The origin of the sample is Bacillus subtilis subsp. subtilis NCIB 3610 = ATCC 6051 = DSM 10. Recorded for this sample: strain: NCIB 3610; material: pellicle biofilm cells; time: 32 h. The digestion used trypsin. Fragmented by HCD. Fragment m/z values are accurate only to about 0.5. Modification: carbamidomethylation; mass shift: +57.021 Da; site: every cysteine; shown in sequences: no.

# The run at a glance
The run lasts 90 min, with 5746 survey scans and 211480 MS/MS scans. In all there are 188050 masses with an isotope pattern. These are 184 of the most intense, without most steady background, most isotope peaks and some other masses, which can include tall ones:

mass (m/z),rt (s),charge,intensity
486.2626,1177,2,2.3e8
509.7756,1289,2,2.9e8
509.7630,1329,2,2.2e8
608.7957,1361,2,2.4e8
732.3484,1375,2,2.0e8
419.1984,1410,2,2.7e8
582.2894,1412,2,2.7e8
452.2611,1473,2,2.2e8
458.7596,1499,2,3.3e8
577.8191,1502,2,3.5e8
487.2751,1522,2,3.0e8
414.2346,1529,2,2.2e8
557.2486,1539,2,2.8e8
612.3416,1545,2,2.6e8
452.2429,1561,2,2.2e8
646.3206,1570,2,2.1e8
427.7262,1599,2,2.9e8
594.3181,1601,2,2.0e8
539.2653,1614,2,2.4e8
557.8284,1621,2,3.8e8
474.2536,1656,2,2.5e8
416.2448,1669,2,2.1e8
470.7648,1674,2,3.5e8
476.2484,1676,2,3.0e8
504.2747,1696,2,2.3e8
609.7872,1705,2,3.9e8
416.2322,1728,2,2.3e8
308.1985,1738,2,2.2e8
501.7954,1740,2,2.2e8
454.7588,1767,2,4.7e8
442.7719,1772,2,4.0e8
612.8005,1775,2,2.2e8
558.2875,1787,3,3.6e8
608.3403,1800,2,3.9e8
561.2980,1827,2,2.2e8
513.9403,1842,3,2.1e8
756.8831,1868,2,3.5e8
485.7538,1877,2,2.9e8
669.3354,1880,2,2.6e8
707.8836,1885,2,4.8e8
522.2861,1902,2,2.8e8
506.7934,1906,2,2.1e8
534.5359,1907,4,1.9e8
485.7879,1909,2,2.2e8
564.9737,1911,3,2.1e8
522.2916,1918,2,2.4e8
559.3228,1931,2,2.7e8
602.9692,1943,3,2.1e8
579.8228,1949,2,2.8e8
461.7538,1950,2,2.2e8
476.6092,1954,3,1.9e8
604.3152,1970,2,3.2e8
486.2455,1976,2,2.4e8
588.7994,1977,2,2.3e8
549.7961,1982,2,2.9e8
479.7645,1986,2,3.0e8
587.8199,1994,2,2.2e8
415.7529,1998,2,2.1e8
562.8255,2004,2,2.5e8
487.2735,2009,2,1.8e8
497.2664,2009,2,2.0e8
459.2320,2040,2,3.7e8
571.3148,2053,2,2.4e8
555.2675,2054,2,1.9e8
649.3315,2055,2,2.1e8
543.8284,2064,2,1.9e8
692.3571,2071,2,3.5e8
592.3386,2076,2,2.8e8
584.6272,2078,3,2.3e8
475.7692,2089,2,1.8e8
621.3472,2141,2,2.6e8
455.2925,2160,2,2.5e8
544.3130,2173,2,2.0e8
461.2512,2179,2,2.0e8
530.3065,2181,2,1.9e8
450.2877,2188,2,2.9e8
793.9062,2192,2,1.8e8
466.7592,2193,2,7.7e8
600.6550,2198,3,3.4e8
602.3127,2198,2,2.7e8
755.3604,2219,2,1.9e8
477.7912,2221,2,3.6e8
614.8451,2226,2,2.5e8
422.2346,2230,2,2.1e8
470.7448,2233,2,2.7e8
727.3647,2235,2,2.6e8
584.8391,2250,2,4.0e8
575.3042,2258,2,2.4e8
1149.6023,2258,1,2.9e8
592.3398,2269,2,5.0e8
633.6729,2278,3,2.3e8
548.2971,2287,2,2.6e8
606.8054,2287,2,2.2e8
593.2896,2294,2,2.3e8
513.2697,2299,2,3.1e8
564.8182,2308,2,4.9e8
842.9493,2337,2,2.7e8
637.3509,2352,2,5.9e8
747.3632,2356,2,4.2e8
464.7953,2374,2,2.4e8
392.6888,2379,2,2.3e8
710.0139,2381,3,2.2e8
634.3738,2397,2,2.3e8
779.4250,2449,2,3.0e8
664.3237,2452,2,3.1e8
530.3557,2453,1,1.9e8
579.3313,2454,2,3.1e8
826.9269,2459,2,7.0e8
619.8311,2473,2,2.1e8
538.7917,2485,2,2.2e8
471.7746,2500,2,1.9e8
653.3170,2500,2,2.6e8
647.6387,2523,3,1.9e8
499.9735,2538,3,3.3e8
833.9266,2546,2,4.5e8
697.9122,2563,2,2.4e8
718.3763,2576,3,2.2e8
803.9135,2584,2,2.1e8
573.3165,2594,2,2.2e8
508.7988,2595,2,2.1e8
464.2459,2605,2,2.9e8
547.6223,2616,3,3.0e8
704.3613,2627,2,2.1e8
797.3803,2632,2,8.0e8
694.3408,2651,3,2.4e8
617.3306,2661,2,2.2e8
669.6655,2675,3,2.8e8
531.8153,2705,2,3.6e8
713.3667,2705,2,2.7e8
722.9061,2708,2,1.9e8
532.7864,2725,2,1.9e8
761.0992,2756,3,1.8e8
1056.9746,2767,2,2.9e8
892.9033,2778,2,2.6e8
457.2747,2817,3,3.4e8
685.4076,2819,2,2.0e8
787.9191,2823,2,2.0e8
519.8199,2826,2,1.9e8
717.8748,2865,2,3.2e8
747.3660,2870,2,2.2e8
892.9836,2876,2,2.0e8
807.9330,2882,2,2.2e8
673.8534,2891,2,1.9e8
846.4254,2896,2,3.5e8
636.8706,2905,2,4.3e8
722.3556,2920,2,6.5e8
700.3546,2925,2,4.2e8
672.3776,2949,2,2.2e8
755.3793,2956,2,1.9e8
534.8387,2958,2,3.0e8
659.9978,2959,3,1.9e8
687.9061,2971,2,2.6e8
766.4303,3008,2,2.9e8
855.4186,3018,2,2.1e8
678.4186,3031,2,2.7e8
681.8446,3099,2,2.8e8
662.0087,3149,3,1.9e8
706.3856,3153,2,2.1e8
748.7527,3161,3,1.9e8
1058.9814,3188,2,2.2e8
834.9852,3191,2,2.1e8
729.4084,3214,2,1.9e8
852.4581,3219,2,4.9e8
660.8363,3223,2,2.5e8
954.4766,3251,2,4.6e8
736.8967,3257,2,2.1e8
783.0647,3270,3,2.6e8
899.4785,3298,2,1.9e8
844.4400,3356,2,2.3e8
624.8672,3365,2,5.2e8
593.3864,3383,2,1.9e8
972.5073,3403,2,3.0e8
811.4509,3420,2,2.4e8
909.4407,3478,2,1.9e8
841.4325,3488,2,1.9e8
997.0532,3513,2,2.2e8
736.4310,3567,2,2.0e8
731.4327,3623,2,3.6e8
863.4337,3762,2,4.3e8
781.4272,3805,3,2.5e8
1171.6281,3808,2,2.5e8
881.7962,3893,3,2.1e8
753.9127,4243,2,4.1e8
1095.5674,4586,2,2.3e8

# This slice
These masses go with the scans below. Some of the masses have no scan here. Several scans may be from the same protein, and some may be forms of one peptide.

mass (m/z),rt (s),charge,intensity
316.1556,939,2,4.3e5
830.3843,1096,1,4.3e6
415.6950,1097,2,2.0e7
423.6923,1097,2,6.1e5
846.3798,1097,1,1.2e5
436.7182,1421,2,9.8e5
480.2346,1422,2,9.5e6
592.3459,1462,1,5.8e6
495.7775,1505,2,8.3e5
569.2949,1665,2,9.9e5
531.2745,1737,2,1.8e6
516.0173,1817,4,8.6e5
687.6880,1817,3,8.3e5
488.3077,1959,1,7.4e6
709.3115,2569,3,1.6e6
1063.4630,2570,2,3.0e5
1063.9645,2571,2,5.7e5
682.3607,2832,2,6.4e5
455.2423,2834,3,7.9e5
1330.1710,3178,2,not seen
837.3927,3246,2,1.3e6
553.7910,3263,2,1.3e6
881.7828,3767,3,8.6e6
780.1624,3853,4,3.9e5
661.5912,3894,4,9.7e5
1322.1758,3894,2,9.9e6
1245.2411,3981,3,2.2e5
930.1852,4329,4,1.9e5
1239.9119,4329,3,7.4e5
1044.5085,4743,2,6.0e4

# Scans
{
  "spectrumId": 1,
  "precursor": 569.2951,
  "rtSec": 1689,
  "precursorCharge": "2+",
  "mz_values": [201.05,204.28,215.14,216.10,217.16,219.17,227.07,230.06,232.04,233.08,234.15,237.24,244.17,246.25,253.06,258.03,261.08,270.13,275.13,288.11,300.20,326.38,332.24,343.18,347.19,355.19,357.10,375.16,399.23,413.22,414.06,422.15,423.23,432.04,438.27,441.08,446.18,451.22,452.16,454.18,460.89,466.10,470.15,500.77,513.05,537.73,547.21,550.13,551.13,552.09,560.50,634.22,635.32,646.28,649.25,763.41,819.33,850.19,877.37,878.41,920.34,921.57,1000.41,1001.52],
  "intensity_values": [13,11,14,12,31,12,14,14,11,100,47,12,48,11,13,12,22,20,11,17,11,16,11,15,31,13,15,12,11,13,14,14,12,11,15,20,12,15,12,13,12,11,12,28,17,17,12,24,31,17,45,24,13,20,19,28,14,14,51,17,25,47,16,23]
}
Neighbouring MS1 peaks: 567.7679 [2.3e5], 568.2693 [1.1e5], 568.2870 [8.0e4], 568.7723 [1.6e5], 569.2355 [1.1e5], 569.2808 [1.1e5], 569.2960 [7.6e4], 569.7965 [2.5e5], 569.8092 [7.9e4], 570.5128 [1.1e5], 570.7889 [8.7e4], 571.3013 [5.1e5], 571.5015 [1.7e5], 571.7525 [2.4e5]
Candidate: M(ox)INESTVLSK
Estimated confidence: 99%
Source protein: Uncharacterized protein YxbA (yxbA, P46325)
Explained peaks:
| m/z | ion |
|---|---|
| 233.08 | a2 |
| 234.15 | y2 |
| 261.08 | b2 |
| 347.19 | y3 |
| 357.10 | b3-H2O |
| 375.16 | b3 |
| 446.18 | y4 |
| 547.21 | y5 |
| 560.50 | prec-H2O++ |
| 634.22 | y6 |
| 763.41 | y7 |
| 877.37 | y8 |
| 878.41 | y8 13C |

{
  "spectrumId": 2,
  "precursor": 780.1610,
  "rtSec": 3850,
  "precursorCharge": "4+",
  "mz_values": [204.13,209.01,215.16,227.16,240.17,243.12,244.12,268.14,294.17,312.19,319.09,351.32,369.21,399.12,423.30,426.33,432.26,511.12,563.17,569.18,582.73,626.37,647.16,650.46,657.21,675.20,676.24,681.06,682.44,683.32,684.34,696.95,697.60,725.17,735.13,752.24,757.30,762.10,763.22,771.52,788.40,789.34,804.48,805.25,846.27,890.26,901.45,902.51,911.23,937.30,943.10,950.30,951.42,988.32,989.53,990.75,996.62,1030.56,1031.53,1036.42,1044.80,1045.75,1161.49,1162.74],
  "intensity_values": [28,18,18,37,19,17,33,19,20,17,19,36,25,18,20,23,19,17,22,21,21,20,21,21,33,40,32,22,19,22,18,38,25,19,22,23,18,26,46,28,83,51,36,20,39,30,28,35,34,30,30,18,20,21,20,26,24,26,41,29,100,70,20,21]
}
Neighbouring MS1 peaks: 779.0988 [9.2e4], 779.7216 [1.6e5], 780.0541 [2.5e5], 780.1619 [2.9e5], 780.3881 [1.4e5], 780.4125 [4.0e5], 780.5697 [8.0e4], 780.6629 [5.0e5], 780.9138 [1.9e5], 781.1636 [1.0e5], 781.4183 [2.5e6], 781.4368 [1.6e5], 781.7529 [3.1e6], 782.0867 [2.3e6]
Candidate: YLK(but)SIIIEPGITLNEMASDIYNHIDGK
Estimated confidence: 75%
Source protein: Uncharacterized protein YxbA (yxbA, P46325), if the peptide is right
Explained peaks:
| m/z | ion |
|---|---|
| 204.13 | y2 |
| 319.09 | y3 |
| 432.26 | y4 |
| 569.18 | y5 |
| 675.20 | b5 |
| 682.44 | y12++ |
| 683.32 | y6 |
| 696.95 | y19+++ |
| 788.40 | b6 |
| 789.34 | b6 13C |
| 846.27 | y7 |
| 901.45 | b7 |
| 911.23 | y16++ |
| 1030.56 | b8 |
| 1044.80 | y19++ |
| 1161.49 | y10 |

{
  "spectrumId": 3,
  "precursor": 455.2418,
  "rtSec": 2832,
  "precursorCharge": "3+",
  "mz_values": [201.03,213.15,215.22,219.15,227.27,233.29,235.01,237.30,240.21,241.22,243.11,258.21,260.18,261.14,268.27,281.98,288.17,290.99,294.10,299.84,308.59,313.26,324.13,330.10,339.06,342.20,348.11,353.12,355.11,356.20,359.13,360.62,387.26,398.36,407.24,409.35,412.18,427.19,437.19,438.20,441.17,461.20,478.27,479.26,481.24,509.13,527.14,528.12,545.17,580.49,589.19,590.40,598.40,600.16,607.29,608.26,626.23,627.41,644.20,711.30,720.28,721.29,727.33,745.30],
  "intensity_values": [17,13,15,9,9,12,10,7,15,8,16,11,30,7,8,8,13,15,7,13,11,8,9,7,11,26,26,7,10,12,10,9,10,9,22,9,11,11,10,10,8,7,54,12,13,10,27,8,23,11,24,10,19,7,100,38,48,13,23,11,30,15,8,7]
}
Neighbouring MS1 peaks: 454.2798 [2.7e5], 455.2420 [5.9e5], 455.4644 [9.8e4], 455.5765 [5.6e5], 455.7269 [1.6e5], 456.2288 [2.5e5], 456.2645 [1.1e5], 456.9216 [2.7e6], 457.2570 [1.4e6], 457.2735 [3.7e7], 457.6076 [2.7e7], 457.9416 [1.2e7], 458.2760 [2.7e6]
Candidate: EKDGDVLEAFLK
Estimated confidence: 99%
Source protein: Uncharacterized protein YwlB (ywlB, P39152)
Explained peaks:
| m/z | ion |
|---|---|
| 243.11 | y2-NH3 |
| 260.18 | y2 |
| 355.11 | b3-H2O |
| 360.62 | y6++ |
| 407.24 | y3 |
| 461.20 | y4-NH3 |
| 478.27 | y4 |
| 527.14 | b5-H2O |
| 545.17 | b5 |
| 607.29 | y5 |
| 608.26 | y5 13C |
| 626.23 | b6-H2O |
| 627.41 | b6-H2O 13C |
| 644.20 | b6 |

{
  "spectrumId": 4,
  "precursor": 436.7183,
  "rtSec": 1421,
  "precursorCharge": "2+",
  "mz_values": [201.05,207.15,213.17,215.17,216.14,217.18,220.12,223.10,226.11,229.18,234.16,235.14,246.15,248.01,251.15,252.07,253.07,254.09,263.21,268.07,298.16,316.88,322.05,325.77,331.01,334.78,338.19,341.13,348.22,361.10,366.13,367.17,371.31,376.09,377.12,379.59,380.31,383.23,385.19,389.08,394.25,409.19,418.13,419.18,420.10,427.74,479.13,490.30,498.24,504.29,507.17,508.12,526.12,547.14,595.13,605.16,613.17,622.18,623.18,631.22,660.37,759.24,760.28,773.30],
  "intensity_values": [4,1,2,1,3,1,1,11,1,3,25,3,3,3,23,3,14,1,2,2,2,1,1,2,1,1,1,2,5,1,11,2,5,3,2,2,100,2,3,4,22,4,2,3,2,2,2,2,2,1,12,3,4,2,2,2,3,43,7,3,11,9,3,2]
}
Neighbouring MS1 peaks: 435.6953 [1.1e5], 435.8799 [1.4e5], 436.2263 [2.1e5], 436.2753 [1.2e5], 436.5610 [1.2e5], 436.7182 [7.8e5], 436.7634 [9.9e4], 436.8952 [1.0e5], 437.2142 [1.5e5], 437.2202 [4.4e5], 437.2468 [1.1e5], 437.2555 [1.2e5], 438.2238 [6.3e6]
Candidate: IHDICSK
Estimated confidence: 99%
Source protein: Uncharacterized protein YxbA (yxbA, P46325)
Explained peaks:
| m/z | ion |
|---|---|
| 216.14 | y2-H2O |
| 223.10 | a2 |
| 234.16 | y2 |
| 251.15 | b2 |
| 348.22 | b3-H2O |
| 366.13 | b3 |
| 367.17 | b3 13C |
| 376.09 | y3-H2O |
| 380.31 | y6++ |
| 394.25 | y3 |
| 507.17 | y4 |
| 508.12 | y4 13C |
| 622.18 | y5 |
| 623.18 | y5 13C |
| 759.24 | y6 |
| 760.28 | y6 13C |

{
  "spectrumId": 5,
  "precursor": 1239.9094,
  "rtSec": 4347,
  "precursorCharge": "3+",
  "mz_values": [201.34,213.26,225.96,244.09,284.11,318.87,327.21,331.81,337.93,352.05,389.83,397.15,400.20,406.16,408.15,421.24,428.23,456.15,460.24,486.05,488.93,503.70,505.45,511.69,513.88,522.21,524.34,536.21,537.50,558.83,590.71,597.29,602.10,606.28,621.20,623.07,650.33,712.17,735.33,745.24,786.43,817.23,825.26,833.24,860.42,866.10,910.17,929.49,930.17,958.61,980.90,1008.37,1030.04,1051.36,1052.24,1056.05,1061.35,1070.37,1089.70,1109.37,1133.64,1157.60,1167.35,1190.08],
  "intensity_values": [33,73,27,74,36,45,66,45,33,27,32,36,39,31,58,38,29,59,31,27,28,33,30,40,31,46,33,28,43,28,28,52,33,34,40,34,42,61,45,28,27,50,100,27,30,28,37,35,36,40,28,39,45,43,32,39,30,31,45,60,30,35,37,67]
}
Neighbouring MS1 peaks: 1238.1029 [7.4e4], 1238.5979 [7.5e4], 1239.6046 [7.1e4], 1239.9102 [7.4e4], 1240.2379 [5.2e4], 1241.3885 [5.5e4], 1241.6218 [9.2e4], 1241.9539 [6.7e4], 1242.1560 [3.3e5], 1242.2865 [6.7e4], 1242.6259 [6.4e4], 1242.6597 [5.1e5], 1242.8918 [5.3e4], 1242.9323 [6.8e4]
Candidate: IVNEYDVDYQTCLEDCMELFELLIDHEAIK
Estimated confidence: 90%
Source protein: Uncharacterized protein YxbA (yxbA, P46325)
Explained peaks:
| m/z | ion |
|---|---|
| 213.26 | b2 |
| 327.21 | b3 |
| 428.23 | a4 |
| 456.15 | b4 |
| 460.24 | y4 |
| 590.71 | y10++ |
| 597.29 | y5 |
| 621.20 | y15+++ |
| 712.17 | y6 |
| 825.26 | y7 |
| 833.24 | b7 |
| 929.49 | b15++ |
| 1051.36 | y9 |
| 1052.24 | y9 13C |
| 1109.37 | y18++ |

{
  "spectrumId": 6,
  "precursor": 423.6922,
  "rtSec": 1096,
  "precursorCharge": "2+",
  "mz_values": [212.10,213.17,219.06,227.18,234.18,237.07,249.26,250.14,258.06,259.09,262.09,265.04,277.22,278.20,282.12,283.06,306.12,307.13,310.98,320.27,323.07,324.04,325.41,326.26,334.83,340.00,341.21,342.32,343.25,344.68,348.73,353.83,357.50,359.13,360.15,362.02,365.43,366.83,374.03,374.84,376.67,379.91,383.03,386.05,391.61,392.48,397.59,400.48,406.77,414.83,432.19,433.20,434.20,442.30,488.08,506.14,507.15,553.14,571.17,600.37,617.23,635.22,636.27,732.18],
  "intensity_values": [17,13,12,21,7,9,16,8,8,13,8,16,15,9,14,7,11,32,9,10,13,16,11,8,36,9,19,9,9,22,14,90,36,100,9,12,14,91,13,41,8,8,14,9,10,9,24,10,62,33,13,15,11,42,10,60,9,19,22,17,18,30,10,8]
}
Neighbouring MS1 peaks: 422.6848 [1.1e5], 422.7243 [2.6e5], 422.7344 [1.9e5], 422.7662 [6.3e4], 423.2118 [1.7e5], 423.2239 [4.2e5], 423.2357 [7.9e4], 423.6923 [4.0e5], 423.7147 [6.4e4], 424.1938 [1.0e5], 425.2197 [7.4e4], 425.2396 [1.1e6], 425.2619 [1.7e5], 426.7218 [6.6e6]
Candidate: NPEM(ox)PSR
Estimated confidence: 98%
Source protein: Uncharacterized protein YxbA (yxbA, P46325)
Explained peaks:
| m/z | ion |
|---|---|
| 212.10 | b2 |
| 262.09 | y2 |
| 323.07 | b3-H2O |
| 324.04 | b3-NH3 |
| 341.21 | b3 or y3-H2O |
| 359.13 | y3 |
| 360.15 | y3 13C |
| 366.83 | y6++ |
| 414.83 | prec-H2O++ |
| 488.08 | b4 |
| 506.14 | y4 |
| 507.15 | y4 13C |
| 617.23 | y5-H2O |
| 635.22 | y5 |
| 636.27 | y5 13C |

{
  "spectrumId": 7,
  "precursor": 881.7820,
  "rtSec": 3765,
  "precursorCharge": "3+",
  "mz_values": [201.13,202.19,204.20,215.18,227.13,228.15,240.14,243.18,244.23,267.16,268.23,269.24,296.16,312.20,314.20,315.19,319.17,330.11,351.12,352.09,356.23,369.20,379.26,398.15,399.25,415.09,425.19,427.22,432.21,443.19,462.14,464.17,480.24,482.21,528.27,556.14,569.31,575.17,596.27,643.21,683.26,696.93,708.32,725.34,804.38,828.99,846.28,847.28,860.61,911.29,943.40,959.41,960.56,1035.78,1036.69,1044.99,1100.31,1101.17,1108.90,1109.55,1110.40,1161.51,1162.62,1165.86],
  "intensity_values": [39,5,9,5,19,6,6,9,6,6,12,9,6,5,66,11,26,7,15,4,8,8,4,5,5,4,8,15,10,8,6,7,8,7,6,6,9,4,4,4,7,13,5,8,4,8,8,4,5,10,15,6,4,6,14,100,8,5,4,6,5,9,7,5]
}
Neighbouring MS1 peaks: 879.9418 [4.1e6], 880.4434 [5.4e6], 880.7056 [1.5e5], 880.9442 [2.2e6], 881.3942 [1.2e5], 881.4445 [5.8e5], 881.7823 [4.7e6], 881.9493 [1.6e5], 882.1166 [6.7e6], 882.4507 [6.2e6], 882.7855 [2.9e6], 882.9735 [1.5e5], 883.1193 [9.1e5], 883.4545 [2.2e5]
Candidate: SIIIEPGITLNEMASDIYNHIDGK
Estimated confidence: 99%
Source protein: Uncharacterized protein YxbA (yxbA, P46325)
Explained peaks:
| m/z | ion |
|---|---|
| 201.13 | b2 |
| 204.20 | y2 |
| 296.16 | b3-H2O |
| 314.20 | b3 |
| 319.17 | y3 |
| 399.25 | a4 |
| 427.22 | b4 |
| 432.21 | y4 |
| 480.24 | y8++ |
| 569.31 | y5 |
| 683.26 | y6 |
| 696.93 | y19+++ |
| 860.61 | y15++ |
| 911.29 | y16++ |
| 959.41 | y8 |
| 960.56 | y8 13C |
| 1044.99 | y19++ |
| 1161.51 | y10 |
| 1162.62 | y10 13C |

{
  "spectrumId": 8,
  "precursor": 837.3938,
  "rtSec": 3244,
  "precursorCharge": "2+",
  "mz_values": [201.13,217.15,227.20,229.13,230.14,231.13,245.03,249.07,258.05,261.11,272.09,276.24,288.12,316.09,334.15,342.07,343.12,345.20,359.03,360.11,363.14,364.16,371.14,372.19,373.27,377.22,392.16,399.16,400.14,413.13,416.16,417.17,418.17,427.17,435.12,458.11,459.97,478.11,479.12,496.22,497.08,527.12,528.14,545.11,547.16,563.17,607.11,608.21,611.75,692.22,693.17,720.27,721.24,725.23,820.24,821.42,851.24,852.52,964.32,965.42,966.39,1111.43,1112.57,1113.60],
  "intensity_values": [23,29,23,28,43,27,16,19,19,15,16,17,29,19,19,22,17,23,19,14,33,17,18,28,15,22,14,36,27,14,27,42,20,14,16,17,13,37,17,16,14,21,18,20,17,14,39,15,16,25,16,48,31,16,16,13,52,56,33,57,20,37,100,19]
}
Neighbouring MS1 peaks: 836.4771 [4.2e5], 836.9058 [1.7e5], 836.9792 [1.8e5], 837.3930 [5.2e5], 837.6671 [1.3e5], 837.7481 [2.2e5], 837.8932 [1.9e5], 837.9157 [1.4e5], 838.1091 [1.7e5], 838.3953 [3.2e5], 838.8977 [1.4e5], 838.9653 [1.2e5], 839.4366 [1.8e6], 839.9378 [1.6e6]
Candidate: EGFTQFLMLEDSEK
Estimated confidence: 99%
Source protein: Uncharacterized protein YwlB (ywlB, P39152)
Explained peaks:
| m/z | ion |
|---|---|
| 258.05 | y2-H2O |
| 316.09 | b3-H2O |
| 334.15 | b3 |
| 363.14 | y3 |
| 417.17 | b4-H2O or y7-H2O++ |
| 435.12 | b4 |
| 478.11 | y4 |
| 545.11 | b5-H2O |
| 563.17 | b5 |
| 607.11 | y5 |
| 608.21 | y5 13C |
| 692.22 | b6-H2O |
| 720.27 | y6 |
| 851.24 | y7 |
| 964.32 | y8 |
| 1111.43 | y9 |

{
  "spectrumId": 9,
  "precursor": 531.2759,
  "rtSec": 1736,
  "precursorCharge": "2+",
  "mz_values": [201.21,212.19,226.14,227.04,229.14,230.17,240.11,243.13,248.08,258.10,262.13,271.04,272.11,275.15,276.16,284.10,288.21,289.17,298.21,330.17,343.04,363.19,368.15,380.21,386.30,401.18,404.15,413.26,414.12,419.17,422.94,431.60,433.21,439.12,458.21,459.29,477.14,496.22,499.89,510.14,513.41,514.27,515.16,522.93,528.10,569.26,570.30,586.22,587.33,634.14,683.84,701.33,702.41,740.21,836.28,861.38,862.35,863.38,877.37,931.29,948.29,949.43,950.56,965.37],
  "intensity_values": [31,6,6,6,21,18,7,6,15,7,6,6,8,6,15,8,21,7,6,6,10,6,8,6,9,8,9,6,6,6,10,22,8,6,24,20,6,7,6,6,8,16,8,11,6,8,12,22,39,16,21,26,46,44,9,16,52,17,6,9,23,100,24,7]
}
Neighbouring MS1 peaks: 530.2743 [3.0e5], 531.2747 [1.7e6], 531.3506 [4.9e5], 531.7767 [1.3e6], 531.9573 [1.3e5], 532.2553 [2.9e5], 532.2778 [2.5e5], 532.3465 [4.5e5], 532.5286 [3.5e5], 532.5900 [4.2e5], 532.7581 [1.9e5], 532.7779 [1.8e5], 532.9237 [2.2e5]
Candidate: ISCDQGLLR
Estimated confidence: 99%
Source protein: Uncharacterized protein YwlB (ywlB, P39152)
Explained peaks:
| m/z | ion |
|---|---|
| 201.21 | b2 |
| 271.04 | y2-NH3 |
| 288.21 | y2 |
| 343.04 | b3-H2O |
| 401.18 | y3 |
| 458.21 | y4 |
| 569.26 | y5-NH3 |
| 586.22 | y5 or b5-H2O |
| 701.33 | y6 |
| 861.38 | y7 |
| 931.29 | y8-NH3 |
| 948.29 | y8 |

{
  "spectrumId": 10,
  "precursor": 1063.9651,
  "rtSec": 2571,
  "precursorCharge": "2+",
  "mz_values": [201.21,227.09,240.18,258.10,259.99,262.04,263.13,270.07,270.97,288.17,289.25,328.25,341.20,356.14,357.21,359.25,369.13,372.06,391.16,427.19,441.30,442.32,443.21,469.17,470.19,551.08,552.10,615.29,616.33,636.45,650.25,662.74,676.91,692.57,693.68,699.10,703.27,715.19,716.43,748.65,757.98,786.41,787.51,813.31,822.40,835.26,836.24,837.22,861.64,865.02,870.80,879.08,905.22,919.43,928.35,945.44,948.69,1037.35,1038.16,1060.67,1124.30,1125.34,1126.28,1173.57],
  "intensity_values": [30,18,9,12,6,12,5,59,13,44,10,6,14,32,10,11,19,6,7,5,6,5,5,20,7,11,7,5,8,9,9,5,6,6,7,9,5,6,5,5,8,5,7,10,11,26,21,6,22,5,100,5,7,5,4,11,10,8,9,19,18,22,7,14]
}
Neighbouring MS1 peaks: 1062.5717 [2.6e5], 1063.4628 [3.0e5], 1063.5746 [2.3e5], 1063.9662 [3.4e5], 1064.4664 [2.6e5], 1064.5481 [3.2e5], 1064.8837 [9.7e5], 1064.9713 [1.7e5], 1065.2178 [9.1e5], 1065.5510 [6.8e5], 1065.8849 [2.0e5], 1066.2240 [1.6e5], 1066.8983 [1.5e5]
Candidate: AESVPEELFSSDHFCESR with an M+1 precursor
Estimated confidence: 99%
Source protein: Uncharacterized protein YwlB (ywlB, P39152)
Explained peaks:
| m/z | ion |
|---|---|
| 201.21 | b2 |
| 259.99 | a3 |
| 262.04 | y2 |
| 270.07 | b3-H2O |
| 288.17 | b3 |
| 359.25 | a4 |
| 369.13 | b4-H2O |
| 391.16 | y3 |
| 551.08 | y4 |
| 636.45 | y10++ |
| 835.26 | y6 |
| 870.80 | y14++ |
| 1037.35 | y8 |
| 1124.30 | y9 |

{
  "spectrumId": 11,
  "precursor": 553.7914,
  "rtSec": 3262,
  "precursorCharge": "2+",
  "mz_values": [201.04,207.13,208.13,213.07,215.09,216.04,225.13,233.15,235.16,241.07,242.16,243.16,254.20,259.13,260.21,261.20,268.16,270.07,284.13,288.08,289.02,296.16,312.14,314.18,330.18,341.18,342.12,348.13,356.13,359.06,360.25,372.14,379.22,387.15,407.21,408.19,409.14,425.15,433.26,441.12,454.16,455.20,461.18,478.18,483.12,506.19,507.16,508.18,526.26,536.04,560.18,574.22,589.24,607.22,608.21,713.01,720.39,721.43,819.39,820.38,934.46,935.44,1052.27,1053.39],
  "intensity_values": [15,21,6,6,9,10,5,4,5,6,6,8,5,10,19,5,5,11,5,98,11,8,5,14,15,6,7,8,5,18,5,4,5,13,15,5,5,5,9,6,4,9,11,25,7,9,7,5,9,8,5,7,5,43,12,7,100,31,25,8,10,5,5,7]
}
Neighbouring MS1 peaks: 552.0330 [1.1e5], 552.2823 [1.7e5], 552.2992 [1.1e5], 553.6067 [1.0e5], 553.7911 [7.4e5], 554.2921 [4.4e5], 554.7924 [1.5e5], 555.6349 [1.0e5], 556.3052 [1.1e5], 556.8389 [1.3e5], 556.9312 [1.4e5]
Compared with scan 3, this peptide measures about 257.14 Da lighter. Recurring here: scan 3's y2, y3, y4 and y5. Moved by the same mass: scan 3's b5 to 288.08 (b3 here), b6 to 387.15 (b4 here).
Candidate: DGDVLEAFLK
Estimated confidence: 99%
Source protein: Uncharacterized protein YwlB (ywlB, P39152)
Explained peaks:
| m/z | ion |
|---|---|
| 243.16 | y2-NH3 |
| 260.21 | y2 |
| 270.07 | b3-H2O |
| 288.08 | b3 |
| 359.06 | a4 |
| 387.15 | b4 |
| 407.21 | y3 |
| 408.19 | y3 13C |
| 461.18 | y4-NH3 |
| 478.18 | y4 |
| 589.24 | y5-H2O |
| 607.22 | y5 |
| 608.21 | y5 13C |
| 720.39 | y6 |
| 721.43 | y6 13C |
| 819.39 | y7 |
| 820.38 | y7 13C |
| 934.46 | y8 |
| 935.44 | y8 13C |

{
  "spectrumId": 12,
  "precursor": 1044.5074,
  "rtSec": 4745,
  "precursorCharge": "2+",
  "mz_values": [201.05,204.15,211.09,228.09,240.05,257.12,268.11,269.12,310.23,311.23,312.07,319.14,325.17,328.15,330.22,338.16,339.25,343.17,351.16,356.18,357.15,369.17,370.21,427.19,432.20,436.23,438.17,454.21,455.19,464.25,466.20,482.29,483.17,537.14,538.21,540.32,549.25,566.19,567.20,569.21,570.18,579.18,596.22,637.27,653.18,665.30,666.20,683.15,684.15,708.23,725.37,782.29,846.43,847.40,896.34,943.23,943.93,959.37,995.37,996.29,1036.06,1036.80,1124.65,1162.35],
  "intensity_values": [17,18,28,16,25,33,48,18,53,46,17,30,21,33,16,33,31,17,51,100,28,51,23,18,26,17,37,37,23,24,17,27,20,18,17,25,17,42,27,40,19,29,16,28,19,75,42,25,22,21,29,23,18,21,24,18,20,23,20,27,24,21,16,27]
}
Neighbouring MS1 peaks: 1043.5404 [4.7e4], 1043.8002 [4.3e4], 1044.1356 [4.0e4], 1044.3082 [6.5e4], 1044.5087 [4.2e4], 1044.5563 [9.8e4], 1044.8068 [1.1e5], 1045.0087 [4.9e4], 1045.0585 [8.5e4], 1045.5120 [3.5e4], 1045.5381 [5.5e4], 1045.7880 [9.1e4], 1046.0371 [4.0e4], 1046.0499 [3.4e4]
Against scan 7, the neutral mass is about 555.32 Da lighter. Recurring here: scan 7's y2, y3, y4, y5 and y8.
Candidate: PGITLNEMASDIYNHIDGK
Estimated confidence: 99%
Source protein: Uncharacterized protein YxbA (yxbA, P46325)
Explained peaks:
| m/z | ion |
|---|---|
| 204.15 | y2 |
| 240.05 | a3 |
| 268.11 | b3 |
| 319.14 | y3 |
| 351.16 | b4-H2O |
| 369.17 | b4 |
| 432.20 | y4 |
| 464.25 | b5-H2O |
| 482.29 | b5 |
| 569.21 | y5 |
| 570.18 | y5 13C |
| 596.22 | b6 |
| 665.30 | y6-H2O |
| 666.20 | y6-H2O 13C |
| 725.37 | b7 |
| 846.43 | y7 |
| 959.37 | y8 |

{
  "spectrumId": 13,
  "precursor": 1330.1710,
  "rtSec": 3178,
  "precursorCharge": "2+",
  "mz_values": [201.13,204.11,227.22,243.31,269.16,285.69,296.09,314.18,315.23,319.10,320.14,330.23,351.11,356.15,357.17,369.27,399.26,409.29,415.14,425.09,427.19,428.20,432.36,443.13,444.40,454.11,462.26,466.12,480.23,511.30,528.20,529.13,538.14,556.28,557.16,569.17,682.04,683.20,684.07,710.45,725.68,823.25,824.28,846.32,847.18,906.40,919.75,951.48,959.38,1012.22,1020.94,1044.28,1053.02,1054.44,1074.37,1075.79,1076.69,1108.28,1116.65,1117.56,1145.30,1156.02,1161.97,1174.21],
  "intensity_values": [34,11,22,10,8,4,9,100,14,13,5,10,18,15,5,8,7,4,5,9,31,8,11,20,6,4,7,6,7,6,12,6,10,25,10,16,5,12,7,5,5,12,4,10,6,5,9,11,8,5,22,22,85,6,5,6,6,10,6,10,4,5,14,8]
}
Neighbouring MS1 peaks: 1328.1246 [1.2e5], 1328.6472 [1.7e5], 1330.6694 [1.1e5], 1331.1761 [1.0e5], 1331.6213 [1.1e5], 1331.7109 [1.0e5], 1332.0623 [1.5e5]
Compared with scan 7, the neutral mass is about 16.00 Da heavier. Shared peaks include that scan's b3, b4, y2, y3, y4, y5, y6 and y8.
Candidate: SIIIEPGITLNEM(ox)ASDIYNHIDGK
Estimated confidence: 99%
Source protein: Uncharacterized protein YxbA (yxbA, P46325)
Explained peaks:
| m/z | ion |
|---|---|
| 201.13 | b2 |
| 204.11 | y2 |
| 296.09 | b3-H2O |
| 314.18 | b3 |
| 319.10 | y3 |
| 399.26 | a4 |
| 409.29 | b4-H2O |
| 415.14 | y4-NH3 |
| 427.19 | b4 |
| 428.20 | b4 13C |
| 432.36 | y4 |
| 528.20 | a5 |
| 538.14 | b5-H2O |
| 556.28 | b5 |
| 557.16 | b5 13C |
| 569.17 | y5 |
| 683.20 | y6 |
| 710.45 | b7 |
| 823.25 | b8 |
| 824.28 | b8 13C |
| 846.32 | y7 |
| 847.18 | y7 13C |
| 906.40 | b9-H2O |
| 959.38 | y8 |
| 1074.37 | y9 |

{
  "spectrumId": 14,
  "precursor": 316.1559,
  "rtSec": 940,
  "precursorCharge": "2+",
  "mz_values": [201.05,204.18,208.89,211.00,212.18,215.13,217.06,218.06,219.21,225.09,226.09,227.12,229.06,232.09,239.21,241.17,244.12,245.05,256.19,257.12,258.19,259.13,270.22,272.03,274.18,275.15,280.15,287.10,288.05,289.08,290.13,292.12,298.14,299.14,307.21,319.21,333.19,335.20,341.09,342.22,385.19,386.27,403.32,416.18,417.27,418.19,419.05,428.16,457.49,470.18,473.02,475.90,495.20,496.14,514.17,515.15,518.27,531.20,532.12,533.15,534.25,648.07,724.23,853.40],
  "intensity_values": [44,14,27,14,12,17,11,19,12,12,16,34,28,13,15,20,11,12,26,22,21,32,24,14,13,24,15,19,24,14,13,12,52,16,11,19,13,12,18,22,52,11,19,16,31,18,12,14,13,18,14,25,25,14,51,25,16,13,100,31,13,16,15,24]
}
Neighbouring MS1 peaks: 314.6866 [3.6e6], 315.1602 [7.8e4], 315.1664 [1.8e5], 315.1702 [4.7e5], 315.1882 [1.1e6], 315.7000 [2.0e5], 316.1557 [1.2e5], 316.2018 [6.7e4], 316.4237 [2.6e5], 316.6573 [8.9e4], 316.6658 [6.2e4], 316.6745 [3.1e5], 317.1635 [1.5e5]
Candidate: no confident match

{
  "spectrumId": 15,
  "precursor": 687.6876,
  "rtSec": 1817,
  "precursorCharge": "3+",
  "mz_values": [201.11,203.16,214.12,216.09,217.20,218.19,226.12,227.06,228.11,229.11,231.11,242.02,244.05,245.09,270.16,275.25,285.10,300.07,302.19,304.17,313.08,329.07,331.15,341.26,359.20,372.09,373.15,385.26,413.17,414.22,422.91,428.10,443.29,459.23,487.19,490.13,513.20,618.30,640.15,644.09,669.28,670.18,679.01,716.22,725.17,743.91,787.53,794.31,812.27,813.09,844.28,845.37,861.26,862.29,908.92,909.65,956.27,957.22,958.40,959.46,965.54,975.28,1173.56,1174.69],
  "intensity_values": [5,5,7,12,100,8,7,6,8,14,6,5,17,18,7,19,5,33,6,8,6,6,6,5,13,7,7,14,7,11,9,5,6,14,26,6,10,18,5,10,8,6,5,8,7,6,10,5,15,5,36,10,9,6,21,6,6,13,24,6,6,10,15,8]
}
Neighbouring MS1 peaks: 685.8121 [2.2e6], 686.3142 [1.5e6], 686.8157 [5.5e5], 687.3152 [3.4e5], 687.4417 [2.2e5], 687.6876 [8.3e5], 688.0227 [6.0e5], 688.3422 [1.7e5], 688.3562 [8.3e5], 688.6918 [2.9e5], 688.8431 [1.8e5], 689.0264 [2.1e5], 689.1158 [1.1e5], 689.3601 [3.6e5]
Candidate: MINESTVLSKNPEMPSRK
Estimated confidence: 99%
Source protein: Uncharacterized protein YxbA (yxbA, P46325)
Explained peaks:
| m/z | ion |
|---|---|
| 217.20 | a2 |
| 244.05 | y4++ |
| 245.09 | b2 |
| 285.10 | y2-H2O |
| 331.15 | a3 |
| 359.20 | b3 |
| 372.09 | y3-H2O |
| 422.91 | y7++ |
| 487.19 | y4 |
| 618.30 | y5 |
| 644.09 | y11++ or y17+++ |
| 743.91 | y13++ |
| 787.53 | y14++ |
| 844.28 | y7 |
| 845.37 | y7 13C |
| 908.92 | y16++ |
| 958.40 | y8 |
| 959.46 | y8 13C |
| 965.54 | y17++ |
| 975.28 | b9 |
| 1173.56 | y10 |
| 1174.69 | y10 13C |

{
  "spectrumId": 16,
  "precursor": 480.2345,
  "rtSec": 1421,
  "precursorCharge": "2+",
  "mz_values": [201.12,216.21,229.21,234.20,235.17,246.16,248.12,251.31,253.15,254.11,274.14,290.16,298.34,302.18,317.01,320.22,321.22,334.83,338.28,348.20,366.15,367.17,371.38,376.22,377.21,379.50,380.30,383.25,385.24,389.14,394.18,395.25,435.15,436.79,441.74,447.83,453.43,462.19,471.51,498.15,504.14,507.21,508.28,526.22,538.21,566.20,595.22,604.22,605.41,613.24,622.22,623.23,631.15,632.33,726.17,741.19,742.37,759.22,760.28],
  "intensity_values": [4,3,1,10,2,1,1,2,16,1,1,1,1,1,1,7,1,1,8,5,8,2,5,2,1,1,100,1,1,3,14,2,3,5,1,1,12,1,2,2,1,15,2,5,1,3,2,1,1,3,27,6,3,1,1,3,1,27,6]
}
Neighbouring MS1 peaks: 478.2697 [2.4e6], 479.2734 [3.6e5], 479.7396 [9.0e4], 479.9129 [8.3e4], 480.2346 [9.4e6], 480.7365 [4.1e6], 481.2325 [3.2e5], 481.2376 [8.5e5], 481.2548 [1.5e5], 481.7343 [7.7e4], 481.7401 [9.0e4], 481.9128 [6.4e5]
Against scan 4, this peptide measures about 87.03 Da heavier. The two peak together, so the shorter may have broken off the longer in the ion source. Recurring here: scan 4's y2, y3, y4, y5, y6 and y6++. Shifted by that mass: scan 4's b2 to 338.28 (b3 here), b3 to 453.43 (b4 here).
Candidate: SIHDICSK
Estimated confidence: 99%
Source protein: Uncharacterized protein YxbA (yxbA, P46325)
Explained peaks:
| m/z | ion |
|---|---|
| 201.12 | b2 |
| 216.21 | y2-H2O |
| 234.20 | y2 |
| 320.22 | b3-H2O |
| 338.28 | b3 |
| 380.30 | y6++ |
| 394.18 | y3 |
| 395.25 | y3 13C |
| 435.15 | b4-H2O |
| 436.79 | y7++ |
| 453.43 | b4 |
| 507.21 | y4 |
| 508.28 | y4 13C |
| 566.20 | b5 |
| 622.22 | y5 |
| 623.23 | y5 13C |
| 741.19 | y6-H2O |
| 742.37 | y6-H2O 13C |
| 759.22 | y6 |
| 760.28 | y6 13C |

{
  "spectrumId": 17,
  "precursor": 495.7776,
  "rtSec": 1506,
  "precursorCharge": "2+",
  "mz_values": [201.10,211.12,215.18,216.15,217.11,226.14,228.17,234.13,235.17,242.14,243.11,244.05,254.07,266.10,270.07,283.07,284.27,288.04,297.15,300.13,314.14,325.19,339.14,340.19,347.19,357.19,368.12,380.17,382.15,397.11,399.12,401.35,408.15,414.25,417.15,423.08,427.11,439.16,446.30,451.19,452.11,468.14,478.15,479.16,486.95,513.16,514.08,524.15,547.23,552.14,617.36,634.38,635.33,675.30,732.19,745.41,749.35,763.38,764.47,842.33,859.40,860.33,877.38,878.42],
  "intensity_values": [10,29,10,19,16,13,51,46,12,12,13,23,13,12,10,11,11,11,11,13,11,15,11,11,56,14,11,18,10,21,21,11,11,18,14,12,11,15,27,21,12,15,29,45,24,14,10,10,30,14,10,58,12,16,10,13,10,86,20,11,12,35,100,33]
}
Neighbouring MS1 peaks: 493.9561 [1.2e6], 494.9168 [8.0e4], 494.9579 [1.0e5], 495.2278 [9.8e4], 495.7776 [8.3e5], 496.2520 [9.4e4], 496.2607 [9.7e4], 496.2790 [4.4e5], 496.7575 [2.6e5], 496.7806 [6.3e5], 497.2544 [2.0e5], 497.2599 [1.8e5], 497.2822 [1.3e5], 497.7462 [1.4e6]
Relative to scan 1, this peptide measures about 147.04 Da lighter. Recurring here: that scan's y2, y3, y4, y5, y6, y7 and y8. Shifted by that mass: that scan's b3 to 228.17 (b2 here).
Candidate: INESTVLSK
Estimated confidence: 99%
Source protein: Uncharacterized protein YxbA (yxbA, P46325)
Explained peaks:
| m/z | ion |
|---|---|
| 211.12 | b2-NH3 |
| 216.15 | y2-H2O |
| 228.17 | b2 |
| 234.13 | y2 |
| 339.14 | b3-H2O |
| 347.19 | y3 |
| 357.19 | b3 |
| 382.15 | y7++ |
| 427.11 | b4-NH3 |
| 446.30 | y4 |
| 486.95 | prec-H2O++ |
| 547.23 | y5 |
| 617.36 | y6-NH3 |
| 634.38 | y6 |
| 635.33 | y6 13C |
| 745.41 | y7-H2O |
| 763.38 | y7 |
| 764.47 | y7 13C |
| 859.40 | y8-H2O |
| 877.38 | y8 |
| 878.42 | y8 13C |

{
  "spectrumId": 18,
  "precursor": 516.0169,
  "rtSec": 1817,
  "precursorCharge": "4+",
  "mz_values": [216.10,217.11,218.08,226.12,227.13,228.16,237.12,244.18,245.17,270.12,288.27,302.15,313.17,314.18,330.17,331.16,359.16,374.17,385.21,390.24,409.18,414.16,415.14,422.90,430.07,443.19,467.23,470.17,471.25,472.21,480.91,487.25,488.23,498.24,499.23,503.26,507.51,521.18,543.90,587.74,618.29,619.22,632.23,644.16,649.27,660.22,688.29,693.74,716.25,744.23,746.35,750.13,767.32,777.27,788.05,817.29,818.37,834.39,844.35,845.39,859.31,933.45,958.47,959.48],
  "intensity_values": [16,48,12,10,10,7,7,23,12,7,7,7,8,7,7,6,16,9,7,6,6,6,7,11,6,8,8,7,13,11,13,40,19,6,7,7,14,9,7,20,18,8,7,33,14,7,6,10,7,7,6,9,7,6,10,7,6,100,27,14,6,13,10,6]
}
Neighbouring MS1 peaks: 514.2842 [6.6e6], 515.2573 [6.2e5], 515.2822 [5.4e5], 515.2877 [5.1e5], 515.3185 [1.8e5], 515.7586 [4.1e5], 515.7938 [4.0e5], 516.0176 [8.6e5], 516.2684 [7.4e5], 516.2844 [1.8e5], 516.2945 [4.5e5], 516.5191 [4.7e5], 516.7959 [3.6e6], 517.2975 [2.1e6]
Same neutral mass as scan 15, at another charge and at about the same time. Recurring here: scan 15's b3, y4, y4++, y5, y7, y7++ and y8.
Candidate: MINESTVLSKNPEMPSRK
Estimated confidence: 99%
Source protein: Uncharacterized protein YxbA (yxbA, P46325)
Explained peaks:
| m/z | ion |
|---|---|
| 217.11 | a2 |
| 244.18 | y4++ |
| 359.16 | b3 |
| 374.17 | y6++ |
| 390.24 | y3 |
| 422.90 | y7++ |
| 487.25 | y4 |
| 587.74 | y10++ |
| 618.29 | y5 |
| 619.22 | y5 13C |
| 644.16 | y11++ or y17+++ |
| 649.27 | b12-NH3++ or b12-H2O++ |
| 693.74 | y12++ |
| 788.05 | b14++ |
| 844.35 | y7 |
| 845.39 | y7 13C |
| 958.47 | y8 |
| 959.48 | y8 13C |

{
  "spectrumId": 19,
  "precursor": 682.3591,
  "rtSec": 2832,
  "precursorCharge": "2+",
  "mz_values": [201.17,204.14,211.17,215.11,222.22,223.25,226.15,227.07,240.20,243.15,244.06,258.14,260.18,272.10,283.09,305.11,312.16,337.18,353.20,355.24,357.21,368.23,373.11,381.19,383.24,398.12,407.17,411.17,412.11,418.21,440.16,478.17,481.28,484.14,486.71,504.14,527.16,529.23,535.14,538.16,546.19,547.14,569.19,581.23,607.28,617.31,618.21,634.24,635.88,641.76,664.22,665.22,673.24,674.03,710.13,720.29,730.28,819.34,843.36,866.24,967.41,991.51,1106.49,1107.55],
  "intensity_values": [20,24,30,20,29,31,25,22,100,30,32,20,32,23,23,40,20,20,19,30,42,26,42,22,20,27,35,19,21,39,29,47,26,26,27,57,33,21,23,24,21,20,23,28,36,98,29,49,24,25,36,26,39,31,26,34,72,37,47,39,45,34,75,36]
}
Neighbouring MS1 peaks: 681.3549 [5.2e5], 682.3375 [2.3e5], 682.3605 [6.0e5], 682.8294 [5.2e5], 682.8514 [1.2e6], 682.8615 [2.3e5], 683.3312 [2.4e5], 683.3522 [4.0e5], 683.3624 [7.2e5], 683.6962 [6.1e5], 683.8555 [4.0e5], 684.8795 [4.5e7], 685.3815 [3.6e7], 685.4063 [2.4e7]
Same neutral mass as scan 3, in a different charge state and at about the same time. The peaks in common include that scan's y2, y3, y4 and y5.
Candidate: EKDGDVLEAFLK
Estimated confidence: 99%
Source protein: Uncharacterized protein YwlB (ywlB, P39152)
Explained peaks:
| m/z | ion |
|---|---|
| 258.14 | b2 |
| 260.18 | y2 |
| 373.11 | b3 |
| 407.17 | y3 |
| 412.11 | b4-H2O |
| 478.17 | y4 |
| 527.16 | b5-H2O |
| 607.28 | y5 |
| 673.24 | prec-H2O++ |
| 720.29 | y6 |
| 819.34 | y7 |
| 991.51 | y9 |
| 1106.49 | y10 |
| 1107.55 | y10 13C |

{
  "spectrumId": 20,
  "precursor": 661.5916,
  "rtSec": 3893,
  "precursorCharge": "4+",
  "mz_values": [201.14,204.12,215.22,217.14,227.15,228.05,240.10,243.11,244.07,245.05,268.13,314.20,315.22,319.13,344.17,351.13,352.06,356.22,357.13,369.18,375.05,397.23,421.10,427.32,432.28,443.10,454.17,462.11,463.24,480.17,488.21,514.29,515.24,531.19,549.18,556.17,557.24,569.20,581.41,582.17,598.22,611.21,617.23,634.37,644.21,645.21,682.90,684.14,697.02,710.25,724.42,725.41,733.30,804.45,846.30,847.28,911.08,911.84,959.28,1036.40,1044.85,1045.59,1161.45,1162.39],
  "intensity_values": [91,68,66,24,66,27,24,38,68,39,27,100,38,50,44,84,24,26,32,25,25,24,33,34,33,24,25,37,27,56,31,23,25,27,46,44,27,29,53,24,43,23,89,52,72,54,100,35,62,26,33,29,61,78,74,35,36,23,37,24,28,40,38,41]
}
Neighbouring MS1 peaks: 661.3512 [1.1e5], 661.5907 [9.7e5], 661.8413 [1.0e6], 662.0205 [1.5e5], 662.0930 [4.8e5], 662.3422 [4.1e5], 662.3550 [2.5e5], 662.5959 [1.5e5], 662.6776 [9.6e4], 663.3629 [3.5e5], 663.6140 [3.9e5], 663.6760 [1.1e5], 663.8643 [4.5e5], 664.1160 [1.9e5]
Same neutral mass as scan 7, in a different charge state, but 2 min later. Shared peaks include that scan's b4, y2, y3, y4, y5, y10, y16++ and y19++.
Candidate: SIIIEPGITLNEMASDIYNHIDGK
Estimated confidence: 99%
Source protein: Uncharacterized protein YxbA (yxbA, P46325)
Explained peaks:
| m/z | ion |
|---|---|
| 201.14 | b2 |
| 204.12 | y2 |
| 314.20 | b3 |
| 319.13 | y3 |
| 427.32 | b4 |
| 432.28 | y4 |
| 569.20 | y5 |
| 581.41 | y10++ |
| 710.25 | b7 |
| 846.30 | y7 |
| 847.28 | y7 13C |
| 911.08 | y16++ |
| 1044.85 | y19++ |
| 1161.45 | y10 |

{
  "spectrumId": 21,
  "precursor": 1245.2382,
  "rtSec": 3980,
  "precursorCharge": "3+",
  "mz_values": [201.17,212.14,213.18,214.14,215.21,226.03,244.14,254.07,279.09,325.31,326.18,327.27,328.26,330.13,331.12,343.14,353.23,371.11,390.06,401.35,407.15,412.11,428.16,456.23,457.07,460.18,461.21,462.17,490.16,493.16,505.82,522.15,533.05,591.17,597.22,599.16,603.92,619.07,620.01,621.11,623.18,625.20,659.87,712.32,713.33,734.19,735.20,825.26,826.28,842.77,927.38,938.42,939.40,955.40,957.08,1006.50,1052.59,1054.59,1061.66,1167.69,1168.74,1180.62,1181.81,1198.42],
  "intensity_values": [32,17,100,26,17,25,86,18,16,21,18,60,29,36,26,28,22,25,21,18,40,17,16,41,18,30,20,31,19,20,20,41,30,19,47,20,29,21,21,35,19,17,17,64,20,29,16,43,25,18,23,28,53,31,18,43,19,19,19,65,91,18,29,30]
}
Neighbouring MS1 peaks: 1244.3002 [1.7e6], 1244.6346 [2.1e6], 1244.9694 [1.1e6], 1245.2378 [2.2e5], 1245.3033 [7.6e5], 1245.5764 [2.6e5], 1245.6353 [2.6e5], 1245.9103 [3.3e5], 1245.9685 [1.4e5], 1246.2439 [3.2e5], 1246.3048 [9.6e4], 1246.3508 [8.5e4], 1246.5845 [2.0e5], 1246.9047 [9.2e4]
Relative to scan 5, this peptide measures about 15.99 Da heavier. Recurring here: that scan's b2, b3, b4, y4, y5, y6 and y7.
Candidate: IVNEYDVDYQTCLEDCM(ox)ELFELLIDHEAIK
Estimated confidence: 90%
Source protein: Uncharacterized protein YxbA (yxbA, P46325)
Explained peaks:
| m/z | ion |
|---|---|
| 213.18 | b2 |
| 327.27 | b3 |
| 428.16 | a4 |
| 456.23 | b4 |
| 460.18 | y4 |
| 597.22 | y5 |
| 619.07 | b5 |
| 712.32 | y6 |
| 713.33 | y6 13C |
| 734.19 | b6 |
| 735.20 | b6 13C |
| 825.26 | y7 |
| 826.28 | y7 13C |
| 938.42 | y8 |
| 939.40 | y15++ |
| 1180.62 | y10 |

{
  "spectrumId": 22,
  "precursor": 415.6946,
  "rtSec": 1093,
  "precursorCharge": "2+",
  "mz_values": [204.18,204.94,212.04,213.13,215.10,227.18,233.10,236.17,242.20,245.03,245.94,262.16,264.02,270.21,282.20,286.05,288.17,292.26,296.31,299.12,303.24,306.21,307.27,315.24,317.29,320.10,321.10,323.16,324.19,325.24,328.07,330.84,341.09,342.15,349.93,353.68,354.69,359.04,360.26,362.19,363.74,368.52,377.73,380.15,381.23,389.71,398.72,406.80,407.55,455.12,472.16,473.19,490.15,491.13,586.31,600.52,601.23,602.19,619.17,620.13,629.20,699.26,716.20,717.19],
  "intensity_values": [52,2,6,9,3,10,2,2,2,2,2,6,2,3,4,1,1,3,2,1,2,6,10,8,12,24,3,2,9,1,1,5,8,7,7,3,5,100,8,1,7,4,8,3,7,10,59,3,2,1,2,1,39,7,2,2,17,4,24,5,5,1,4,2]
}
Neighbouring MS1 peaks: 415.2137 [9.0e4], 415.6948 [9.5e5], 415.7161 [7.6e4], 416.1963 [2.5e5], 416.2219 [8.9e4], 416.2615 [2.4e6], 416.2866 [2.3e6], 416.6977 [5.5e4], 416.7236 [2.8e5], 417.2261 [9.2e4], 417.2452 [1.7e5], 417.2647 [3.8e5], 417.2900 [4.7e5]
Relative to scan 6, the neutral mass is about 16.00 Da lighter. Recurring here: scan 6's b2, y2 and y3. Shifted by that mass: that scan's y4 to 490.15, y5 to 619.17.
Candidate: NPEMPSR
Estimated confidence: 99%
Source protein: Uncharacterized protein YxbA (yxbA, P46325)
Explained peaks:
| m/z | ion |
|---|---|
| 212.04 | b2 |
| 262.16 | y2 |
| 324.19 | b3-NH3 |
| 359.04 | y3 |
| 490.15 | y4 |
| 491.13 | y4 13C |
| 601.23 | y5-H2O |
| 619.17 | y5 |
| 620.13 | y5 13C |
| 716.20 | y6 |
| 717.19 | y6 13C |

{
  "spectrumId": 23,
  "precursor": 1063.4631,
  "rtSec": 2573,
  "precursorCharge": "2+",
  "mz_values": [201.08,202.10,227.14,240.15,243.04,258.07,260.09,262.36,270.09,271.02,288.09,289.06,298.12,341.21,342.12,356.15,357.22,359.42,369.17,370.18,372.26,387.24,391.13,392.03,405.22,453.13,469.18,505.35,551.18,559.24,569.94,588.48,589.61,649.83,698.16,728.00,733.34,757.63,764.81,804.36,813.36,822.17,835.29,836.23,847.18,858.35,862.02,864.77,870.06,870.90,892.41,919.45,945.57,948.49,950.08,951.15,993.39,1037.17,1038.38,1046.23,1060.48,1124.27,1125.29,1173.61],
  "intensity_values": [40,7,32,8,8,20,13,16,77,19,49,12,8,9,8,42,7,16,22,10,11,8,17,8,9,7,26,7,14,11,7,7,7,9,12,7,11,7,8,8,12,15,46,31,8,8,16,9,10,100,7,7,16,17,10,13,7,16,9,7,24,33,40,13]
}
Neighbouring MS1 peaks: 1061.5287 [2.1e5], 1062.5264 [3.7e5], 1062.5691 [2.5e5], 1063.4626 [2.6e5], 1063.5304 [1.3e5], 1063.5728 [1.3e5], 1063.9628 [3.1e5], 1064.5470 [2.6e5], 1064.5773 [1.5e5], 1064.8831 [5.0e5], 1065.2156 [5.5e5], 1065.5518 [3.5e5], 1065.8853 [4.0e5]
Candidate: AESVPEELFSSDHFCESR
Estimated confidence: 99%
Source protein: Uncharacterized protein YwlB (ywlB, P39152)
Explained peaks:
| m/z | ion |
|---|---|
| 201.08 | b2 |
| 260.09 | a3 |
| 270.09 | b3-H2O |
| 288.09 | b3 |
| 369.17 | b4-H2O |
| 387.24 | b4 |
| 391.13 | y3 |
| 551.18 | y4 |
| 698.16 | y5 |
| 835.29 | y6 |
| 836.23 | y6 13C |
| 1124.27 | y9 |

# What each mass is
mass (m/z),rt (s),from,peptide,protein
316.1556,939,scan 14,unknown,-
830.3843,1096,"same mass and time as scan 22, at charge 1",NPEMPSR,yxbA
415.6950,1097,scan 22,NPEMPSR,yxbA
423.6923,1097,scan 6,NPEM(ox)PSR,yxbA
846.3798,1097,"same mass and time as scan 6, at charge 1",NPEM(ox)PSR,yxbA
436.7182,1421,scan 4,IHDICSK,yxbA
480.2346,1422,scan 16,SIHDICSK,yxbA
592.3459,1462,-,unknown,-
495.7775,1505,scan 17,INESTVLSK,yxbA
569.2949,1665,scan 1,M(ox)INESTVLSK,yxbA
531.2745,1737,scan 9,ISCDQGLLR,ywlB
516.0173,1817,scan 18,MINESTVLSKNPEMPSRK,yxbA
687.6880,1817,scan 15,MINESTVLSKNPEMPSRK,yxbA
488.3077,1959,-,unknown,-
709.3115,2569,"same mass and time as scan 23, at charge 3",AESVPEELFSSDHFCESR,ywlB
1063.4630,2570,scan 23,AESVPEELFSSDHFCESR,ywlB
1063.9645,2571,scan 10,AESVPEELFSSDHFCESR with an M+1 precursor,ywlB
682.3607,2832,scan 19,EKDGDVLEAFLK,ywlB
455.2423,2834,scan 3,EKDGDVLEAFLK,ywlB
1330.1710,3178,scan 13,SIIIEPGITLNEM(ox)ASDIYNHIDGK,yxbA
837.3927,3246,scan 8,EGFTQFLMLEDSEK,ywlB
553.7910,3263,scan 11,DGDVLEAFLK,ywlB
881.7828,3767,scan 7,SIIIEPGITLNEMASDIYNHIDGK,yxbA
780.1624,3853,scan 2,YLK(but)SIIIEPGITLNEMASDIYNHIDGK (uncertain),"yxbA, if the peptide is right"
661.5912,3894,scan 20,SIIIEPGITLNEMASDIYNHIDGK,yxbA
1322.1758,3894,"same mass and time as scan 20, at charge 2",SIIIEPGITLNEMASDIYNHIDGK,yxbA
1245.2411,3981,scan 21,IVNEYDVDYQTCLEDCM(ox)ELFELLIDHEAIK,yxbA
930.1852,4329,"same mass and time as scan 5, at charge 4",IVNEYDVDYQTCLEDCMELFELLIDHEAIK,yxbA
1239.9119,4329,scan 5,IVNEYDVDYQTCLEDCMELFELLIDHEAIK,yxbA
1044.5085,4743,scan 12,PGITLNEMASDIYNHIDGK,yxbA

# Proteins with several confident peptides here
- Scans 1, 4, 5, 6, 7, 12, 13, 15, 16, 17, 18, 20, 21 and 22: 9 peptides of Uncharacterized protein YxbA (yxbA, P46325). These scans cover residues 1-18, 22-45 and 47-84 of its 89 residues. Scan 2 may belong here too.
- Scans 3, 8, 9, 10, 11, 19 and 23: 5 peptides of Uncharacterized protein YwlB (ywlB, P39152). These scans cover residues 10-21, 32-45, 56-64 and 117-134 of its 147 residues.